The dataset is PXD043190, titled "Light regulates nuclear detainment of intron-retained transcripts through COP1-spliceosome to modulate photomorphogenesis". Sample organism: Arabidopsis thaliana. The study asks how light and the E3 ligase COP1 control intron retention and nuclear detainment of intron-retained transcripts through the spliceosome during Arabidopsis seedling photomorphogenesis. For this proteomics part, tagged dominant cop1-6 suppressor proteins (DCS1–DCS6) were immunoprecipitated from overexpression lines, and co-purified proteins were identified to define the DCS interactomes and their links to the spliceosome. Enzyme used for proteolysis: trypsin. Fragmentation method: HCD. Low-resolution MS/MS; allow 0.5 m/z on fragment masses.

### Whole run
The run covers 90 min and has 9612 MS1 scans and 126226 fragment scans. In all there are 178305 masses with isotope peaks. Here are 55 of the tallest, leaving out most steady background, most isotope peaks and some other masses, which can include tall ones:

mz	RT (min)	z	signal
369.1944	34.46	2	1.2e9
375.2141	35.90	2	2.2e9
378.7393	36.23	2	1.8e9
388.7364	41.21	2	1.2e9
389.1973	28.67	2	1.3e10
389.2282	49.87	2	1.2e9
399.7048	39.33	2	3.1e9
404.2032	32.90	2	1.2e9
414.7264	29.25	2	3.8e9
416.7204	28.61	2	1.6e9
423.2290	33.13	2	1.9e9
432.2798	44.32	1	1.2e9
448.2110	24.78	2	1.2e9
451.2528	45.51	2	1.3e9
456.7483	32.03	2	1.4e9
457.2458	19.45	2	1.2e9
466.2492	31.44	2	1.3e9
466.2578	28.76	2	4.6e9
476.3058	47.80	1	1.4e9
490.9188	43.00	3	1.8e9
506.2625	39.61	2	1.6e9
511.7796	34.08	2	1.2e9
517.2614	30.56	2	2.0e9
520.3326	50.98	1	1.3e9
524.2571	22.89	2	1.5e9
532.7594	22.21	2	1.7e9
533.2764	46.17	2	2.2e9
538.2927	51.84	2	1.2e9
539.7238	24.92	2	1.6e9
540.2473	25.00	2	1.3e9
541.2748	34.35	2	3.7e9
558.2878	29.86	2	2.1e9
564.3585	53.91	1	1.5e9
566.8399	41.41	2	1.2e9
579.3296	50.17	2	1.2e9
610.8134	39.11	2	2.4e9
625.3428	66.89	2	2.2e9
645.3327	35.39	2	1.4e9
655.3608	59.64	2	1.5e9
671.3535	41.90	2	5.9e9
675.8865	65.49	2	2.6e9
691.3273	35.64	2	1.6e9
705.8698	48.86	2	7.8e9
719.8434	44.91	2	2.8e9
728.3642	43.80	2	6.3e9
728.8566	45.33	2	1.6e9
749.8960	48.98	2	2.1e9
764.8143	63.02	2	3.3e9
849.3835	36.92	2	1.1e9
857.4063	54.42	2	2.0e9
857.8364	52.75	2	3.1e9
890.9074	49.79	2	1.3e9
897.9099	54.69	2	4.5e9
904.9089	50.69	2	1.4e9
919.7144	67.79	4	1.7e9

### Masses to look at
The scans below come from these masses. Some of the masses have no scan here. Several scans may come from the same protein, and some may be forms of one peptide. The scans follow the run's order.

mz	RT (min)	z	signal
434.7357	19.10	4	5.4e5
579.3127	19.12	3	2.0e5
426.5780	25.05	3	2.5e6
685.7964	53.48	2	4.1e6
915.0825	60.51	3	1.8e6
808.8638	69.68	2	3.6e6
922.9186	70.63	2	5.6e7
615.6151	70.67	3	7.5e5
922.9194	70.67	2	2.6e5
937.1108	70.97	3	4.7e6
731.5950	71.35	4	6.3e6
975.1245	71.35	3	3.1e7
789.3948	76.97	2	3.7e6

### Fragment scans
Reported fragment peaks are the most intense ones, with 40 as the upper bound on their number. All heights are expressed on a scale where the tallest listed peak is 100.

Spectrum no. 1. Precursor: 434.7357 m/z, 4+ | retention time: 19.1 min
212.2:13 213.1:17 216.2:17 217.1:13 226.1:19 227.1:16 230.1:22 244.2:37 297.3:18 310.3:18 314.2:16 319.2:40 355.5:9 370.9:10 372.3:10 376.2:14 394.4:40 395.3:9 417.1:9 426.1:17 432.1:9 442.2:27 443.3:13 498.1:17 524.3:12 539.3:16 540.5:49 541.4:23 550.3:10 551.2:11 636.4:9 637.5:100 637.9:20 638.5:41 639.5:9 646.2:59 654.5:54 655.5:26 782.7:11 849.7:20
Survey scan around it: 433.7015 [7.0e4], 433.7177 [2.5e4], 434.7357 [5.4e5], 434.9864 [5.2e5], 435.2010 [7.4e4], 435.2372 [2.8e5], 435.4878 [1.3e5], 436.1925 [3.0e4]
Identified fragments: 244.2 is y2, 319.2 is y6 2+, 372.3 is y3, 540.5 is y5, 541.4 is y5 isotope, 550.3 is b10 2+, 637.5 is y6, 646.2 is y12 2+, 654.5 is b6-H2O, 655.5 is b6-H2O isotope, 849.7 is y8
Best match: SETKPESKPDPPAKPK (confidence 0.99)
Protein: Calcium-dependent protein kinase 1 (CPK1, Q06850)

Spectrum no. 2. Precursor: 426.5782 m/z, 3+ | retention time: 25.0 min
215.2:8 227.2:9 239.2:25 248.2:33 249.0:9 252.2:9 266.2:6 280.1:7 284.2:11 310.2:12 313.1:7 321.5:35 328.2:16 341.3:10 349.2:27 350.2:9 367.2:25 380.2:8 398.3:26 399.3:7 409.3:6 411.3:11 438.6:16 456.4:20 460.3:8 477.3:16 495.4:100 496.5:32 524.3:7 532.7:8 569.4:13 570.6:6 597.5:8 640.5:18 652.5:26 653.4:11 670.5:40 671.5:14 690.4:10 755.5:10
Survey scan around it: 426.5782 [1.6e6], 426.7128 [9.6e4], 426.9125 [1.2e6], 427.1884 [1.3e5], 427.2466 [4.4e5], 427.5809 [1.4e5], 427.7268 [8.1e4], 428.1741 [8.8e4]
Identified fragments: 215.2 is b2, 248.2 is y5 2+, 266.2 is y2-H2O, 284.2 is y2, 341.3 is y3, 380.2 is y4-H2O, 398.3 is y4, 399.3 is y4 isotope, 477.3 is y5-H2O, 495.4 is y5, 496.5 is y5 isotope, 532.7 is y10 2+, 569.4 is b5, 570.6 is b5 isotope, 652.5 is b6-H2O, 653.4 is b6-H2O isotope, 670.5 is b6, 671.5 is b6 isotope
Best match: TLKPETLPGGHK (confidence 0.99)
Protein: Cytochrome P450 97B3, chloroplastic (CYP97B3, O23365)

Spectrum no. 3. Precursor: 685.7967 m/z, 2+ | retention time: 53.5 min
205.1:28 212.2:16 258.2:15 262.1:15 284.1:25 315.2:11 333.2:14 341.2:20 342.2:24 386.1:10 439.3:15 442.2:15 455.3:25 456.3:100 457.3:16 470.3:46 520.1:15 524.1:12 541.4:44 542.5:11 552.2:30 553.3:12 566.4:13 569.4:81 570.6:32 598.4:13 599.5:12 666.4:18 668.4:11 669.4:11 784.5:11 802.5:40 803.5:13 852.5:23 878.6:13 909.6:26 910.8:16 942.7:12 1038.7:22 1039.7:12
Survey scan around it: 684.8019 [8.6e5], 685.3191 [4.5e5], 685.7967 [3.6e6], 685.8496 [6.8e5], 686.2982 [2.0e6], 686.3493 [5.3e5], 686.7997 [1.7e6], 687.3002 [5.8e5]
Identified fragments: 205.1 is y2, 212.2 is b2, 262.1 is y3, 315.2 is y4-H2O, 333.2 is y4, 341.2 is b3, 439.3 is b4-NH3, 456.3 is b4, 457.3 is b4 isotope, 541.4 is a5, 569.4 is b5, 570.6 is b5 isotope, 666.4 is b6, 784.5 is y8-H2O, 802.5 is y8, 803.5 is y8 isotope, 852.5 is b7, 909.6 is b8, 1038.7 is b9, 1039.7 is b9 isotope
Best match: NPEDIPWGEAGAD (confidence 0.99)
Protein: Glyceraldehyde-3-phosphate dehydrogenase GAPC2, cytosolic (GAPC2, Q9FX54)

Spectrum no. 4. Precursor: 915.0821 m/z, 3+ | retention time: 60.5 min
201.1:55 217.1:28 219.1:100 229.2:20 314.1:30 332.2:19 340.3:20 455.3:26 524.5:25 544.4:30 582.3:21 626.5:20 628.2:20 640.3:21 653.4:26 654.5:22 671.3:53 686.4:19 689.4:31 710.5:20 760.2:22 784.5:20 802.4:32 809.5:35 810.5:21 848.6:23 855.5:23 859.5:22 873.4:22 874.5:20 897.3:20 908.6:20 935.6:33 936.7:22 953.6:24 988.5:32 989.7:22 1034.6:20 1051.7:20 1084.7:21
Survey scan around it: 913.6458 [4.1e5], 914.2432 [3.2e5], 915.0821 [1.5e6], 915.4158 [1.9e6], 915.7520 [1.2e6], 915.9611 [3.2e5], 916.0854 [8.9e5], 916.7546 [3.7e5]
Identified fragments: 201.1 is a2, 219.1 is y2, 229.2 is b2, 332.2 is y3, 671.3 is b6-H2O, 689.4 is b6, 784.5 is y16-H2O 2+ or b7-H2O, 802.4 is b7, 873.4 is b8, 988.5 is b9, 989.7 is b9 isotope
Best match: EVEDSELADVAAVSAGNNHEVGSMIAE (confidence 0.90)
Protein: Chaperonin 60 subunit beta 2, chloroplastic (CPN60B2, Q9LJE4)

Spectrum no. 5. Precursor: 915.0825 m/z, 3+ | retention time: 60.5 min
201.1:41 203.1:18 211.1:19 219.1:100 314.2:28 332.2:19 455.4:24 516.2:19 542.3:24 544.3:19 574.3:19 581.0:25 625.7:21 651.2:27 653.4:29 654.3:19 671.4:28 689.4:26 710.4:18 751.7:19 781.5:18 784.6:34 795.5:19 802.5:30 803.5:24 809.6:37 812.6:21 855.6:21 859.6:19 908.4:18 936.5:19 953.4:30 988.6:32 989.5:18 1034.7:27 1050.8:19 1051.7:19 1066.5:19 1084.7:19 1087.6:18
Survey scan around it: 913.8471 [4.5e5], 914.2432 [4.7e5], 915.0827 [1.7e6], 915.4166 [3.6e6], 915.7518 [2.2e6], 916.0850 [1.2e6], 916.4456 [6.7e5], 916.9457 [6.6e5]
Same precursor as scan 4 and at about the same time. The peaks in common include that scan's b6, b7, b9, y2 and y3.
Identified fragments: 201.1 is a2, 211.1 is b2-H2O, 219.1 is y2, 314.2 is y3-H2O, 332.2 is y3, 455.4 is b4-H2O, 542.3 is b5-H2O, 671.4 is b6-H2O, 689.4 is b6, 784.6 is y16-H2O 2+ or b7-H2O, 802.5 is b7, 988.6 is b9, 989.5 is b9 isotope, 1087.6 is b10
Best match: EVEDSELADVAAVSAGNNHEVGSMIAE (confidence 0.60); or none of these (confidence 0.40)
Protein: Chaperonin 60 subunit beta 2, chloroplastic (CPN60B2, Q9LJE4), if the peptide is right

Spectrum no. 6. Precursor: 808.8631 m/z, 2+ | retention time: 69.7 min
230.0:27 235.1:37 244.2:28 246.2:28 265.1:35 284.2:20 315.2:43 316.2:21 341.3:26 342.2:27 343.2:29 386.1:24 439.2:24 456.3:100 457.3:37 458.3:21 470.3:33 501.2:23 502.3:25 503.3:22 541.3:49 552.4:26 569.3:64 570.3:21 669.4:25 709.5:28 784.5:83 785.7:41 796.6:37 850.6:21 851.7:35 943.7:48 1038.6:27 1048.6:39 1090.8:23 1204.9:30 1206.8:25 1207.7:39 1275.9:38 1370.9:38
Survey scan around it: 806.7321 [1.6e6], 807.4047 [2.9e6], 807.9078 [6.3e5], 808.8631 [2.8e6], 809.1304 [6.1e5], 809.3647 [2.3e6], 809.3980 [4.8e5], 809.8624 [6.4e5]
Identified fragments: no assignments
Best match: none found

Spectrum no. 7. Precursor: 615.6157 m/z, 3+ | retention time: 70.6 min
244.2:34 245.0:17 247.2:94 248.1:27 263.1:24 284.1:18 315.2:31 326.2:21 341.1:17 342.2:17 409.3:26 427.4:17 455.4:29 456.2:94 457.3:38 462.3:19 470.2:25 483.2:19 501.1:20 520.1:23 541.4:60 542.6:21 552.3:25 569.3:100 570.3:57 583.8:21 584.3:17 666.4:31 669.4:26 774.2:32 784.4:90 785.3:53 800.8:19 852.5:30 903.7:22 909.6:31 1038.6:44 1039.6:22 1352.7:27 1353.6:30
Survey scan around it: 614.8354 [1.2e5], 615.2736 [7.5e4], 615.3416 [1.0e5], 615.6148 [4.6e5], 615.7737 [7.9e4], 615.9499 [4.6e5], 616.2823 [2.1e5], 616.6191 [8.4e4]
Compared with scan 3, this peptide measures about 474.25 Da heavier. The peaks in common include that scan's b3, b4, b5, b6, b7, b8 and b9.
Identified fragments: 247.2 is y2, 341.1 is b3, 455.4 is b8 2+, 456.2 is b4, 457.3 is b4 isotope, 520.1 is b9 2+, 552.3 is b5-NH3, 569.3 is b5, 583.8 is b11 2+, 666.4 is b6, 852.5 is b7, 909.6 is b8, 1038.6 is b9, 1039.6 is b9 isotope, 1352.7 is b13
Best match: NPEDIPWGEAGADFVVE (confidence 0.99)
Protein: Glyceraldehyde-3-phosphate dehydrogenase GAPC2, cytosolic (GAPC2, Q9FX54)

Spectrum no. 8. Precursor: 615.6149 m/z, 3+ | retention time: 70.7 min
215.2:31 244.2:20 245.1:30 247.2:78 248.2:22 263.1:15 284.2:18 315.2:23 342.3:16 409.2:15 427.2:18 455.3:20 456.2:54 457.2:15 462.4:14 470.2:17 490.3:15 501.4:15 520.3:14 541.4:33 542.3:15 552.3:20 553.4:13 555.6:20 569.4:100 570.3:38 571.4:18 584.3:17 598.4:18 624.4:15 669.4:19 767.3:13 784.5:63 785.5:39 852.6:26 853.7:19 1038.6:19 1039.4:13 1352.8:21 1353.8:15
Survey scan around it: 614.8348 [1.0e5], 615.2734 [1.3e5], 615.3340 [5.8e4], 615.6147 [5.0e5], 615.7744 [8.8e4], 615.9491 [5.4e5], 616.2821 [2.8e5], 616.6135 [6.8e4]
The same precursor as scan 7 and at about the same time. Shared peaks include scan 7's b4, b5, b7, b8 2+, b9, b13 and y2.
Identified fragments: 247.2 is y2, 455.3 is b8 2+, 456.2 is b4, 457.2 is b4 isotope, 541.4 is a5, 552.3 is b5-NH3, 555.6 is b10 2+, 569.4 is b5, 570.3 is b5 isotope, 852.6 is b7, 1038.6 is b9, 1039.4 is b9 isotope, 1352.8 is b13, 1353.8 is b13 isotope
Best match: NPEDIPWGEAGADFVVE (confidence 0.75); or none of these (confidence 0.25)
Protein: Glyceraldehyde-3-phosphate dehydrogenase GAPC2, cytosolic (GAPC2, Q9FX54), if the peptide is right

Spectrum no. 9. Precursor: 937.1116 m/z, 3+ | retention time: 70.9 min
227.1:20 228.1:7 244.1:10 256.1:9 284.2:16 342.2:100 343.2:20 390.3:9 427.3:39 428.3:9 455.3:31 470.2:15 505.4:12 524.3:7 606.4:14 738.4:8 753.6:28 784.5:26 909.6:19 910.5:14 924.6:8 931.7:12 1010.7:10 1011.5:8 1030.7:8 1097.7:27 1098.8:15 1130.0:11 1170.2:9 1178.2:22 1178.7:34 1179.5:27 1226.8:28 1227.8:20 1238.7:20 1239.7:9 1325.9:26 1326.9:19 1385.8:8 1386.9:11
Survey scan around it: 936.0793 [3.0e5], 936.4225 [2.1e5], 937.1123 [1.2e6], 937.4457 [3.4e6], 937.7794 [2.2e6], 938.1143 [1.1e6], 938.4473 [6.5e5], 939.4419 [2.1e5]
Identified fragments: 227.1 is b2, 342.2 is b3, 390.3 is y3, 455.3 is b4, 505.4 is y4, 524.3 is a5, 606.4 is y5, 738.4 is b6, 753.6 is y6, 909.6 is y8, 910.5 is y8 isotope, 924.6 is b8, 1010.7 is y9, 1097.7 is y10, 1098.8 is y10 isotope, 1130.0 is y21 2+, 1178.2 is y22 2+, 1226.8 is y11, 1227.8 is y11 isotope, 1238.7 is b12, 1239.7 is b12 isotope, 1325.9 is y12, 1326.9 is y12 isotope, 1385.8 is b13
Best match: PEDIPWGEAGADFVVESTGVFTDKDK (confidence 0.99)
Protein: Glyceraldehyde-3-phosphate dehydrogenase GAPC2, cytosolic (GAPC2, Q9FX54)

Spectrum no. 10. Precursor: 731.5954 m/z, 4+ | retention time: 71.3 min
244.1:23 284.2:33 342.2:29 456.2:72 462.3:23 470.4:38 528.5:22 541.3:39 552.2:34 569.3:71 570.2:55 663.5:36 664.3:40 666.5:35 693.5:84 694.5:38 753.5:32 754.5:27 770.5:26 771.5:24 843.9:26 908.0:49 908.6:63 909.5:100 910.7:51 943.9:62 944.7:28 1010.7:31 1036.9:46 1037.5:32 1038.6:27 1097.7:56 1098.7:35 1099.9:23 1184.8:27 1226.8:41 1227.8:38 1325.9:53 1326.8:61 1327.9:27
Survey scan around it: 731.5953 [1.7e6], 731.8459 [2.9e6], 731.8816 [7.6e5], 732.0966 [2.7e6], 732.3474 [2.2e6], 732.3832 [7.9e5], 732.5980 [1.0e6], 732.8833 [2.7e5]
Compared with scan 9, the neutral mass is about 114.04 Da heavier. Shared peaks include scan 9's y6, y9, y10, y11 and y12. Shifted by that mass: scan 9's b3 to 456.2 (b4 here), b4 to 569.3 (b5 here).
Identified fragments: 244.1 is y2-H2O, 456.2 is b4, 569.3 is b5, 663.5 is y12 2+, 666.5 is b6, 753.5 is y6, 843.9 is y15 2+, 908.0 is y17 2+, 909.5 is y8 or b8, 943.9 is y18 2+, 1010.7 is y9, 1036.9 is y20 2+ or b20 2+, 1097.7 is y10, 1098.7 is y10 isotope, 1226.8 is y11, 1227.8 is y11 isotope, 1325.9 is y12
Best match: NPEDIPWGEAGADFVVESTGVFTDKDK (confidence 0.99)
Protein: Glyceraldehyde-3-phosphate dehydrogenase GAPC2, cytosolic (GAPC2, Q9FX54)

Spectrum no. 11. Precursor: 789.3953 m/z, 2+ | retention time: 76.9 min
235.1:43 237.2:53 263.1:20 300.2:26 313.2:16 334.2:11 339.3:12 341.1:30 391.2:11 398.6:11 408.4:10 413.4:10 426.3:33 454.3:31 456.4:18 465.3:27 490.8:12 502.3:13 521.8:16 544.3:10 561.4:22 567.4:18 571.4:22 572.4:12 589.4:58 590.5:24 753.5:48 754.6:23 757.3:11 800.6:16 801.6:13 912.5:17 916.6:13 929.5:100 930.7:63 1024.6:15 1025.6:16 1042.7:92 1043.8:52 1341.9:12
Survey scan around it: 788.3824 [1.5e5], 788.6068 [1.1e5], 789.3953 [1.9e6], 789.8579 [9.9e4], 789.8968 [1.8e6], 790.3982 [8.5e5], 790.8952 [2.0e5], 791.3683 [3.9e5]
Identified fragments: 237.2 is y2, 313.2 is b4, 334.2 is y3-H2O, 408.4 is b5-H2O, 426.3 is b5, 561.4 is a6, 571.4 is b6-H2O, 589.4 is b6, 590.5 is b6 isotope, 800.6 is b8, 912.5 is b9-NH3, 929.5 is b9, 930.7 is b9 isotope, 1024.6 is b10-H2O, 1025.6 is b10-NH3, 1042.7 is b10, 1043.8 is b10 isotope, 1341.9 is b13
Best match: SPGALYPNEIIADFA (confidence 0.99)
Protein: Cytochrome P450 97B3, chloroplastic (CYP97B3, O23365)

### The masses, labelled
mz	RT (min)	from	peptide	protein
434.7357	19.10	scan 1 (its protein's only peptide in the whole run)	SETKPESKPDPPAKPK	CPK1 (rests on one peptide)
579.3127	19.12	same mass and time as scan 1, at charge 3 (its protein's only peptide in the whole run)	SETKPESKPDPPAKPK	CPK1 (rests on one peptide)
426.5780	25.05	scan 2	TLKPETLPGGHK	CYP97B3
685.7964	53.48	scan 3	NPEDIPWGEAGAD	GAPC2
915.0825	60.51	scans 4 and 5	EVEDSELADVAAVSAGNNHEVGSMIAE	CPN60B2
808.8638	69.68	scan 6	unknown	-
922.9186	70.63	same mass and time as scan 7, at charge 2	NPEDIPWGEAGADFVVE	GAPC2
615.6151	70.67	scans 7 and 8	NPEDIPWGEAGADFVVE	GAPC2
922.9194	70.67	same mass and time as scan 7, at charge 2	NPEDIPWGEAGADFVVE	GAPC2
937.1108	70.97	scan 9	PEDIPWGEAGADFVVESTGVFTDKDK	GAPC2
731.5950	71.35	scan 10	NPEDIPWGEAGADFVVESTGVFTDKDK	GAPC2
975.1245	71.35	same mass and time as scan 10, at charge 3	NPEDIPWGEAGADFVVESTGVFTDKDK	GAPC2
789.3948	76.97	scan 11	SPGALYPNEIIADFA	CYP97B3

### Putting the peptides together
- Scans 2 and 11: 2 peptides of Cytochrome P450 97B3, chloroplastic (CYP97B3, O23365). These scans cover residues 430-441 and 500-514 of its 580 residues.
- Scans 3, 7, 9 and 10: 4 peptides of Glyceraldehyde-3-phosphate dehydrogenase GAPC2, cytosolic (GAPC2, Q9FX54). These scans cover residues 85-111 of its 338 residues. Scan 8 may belong here too.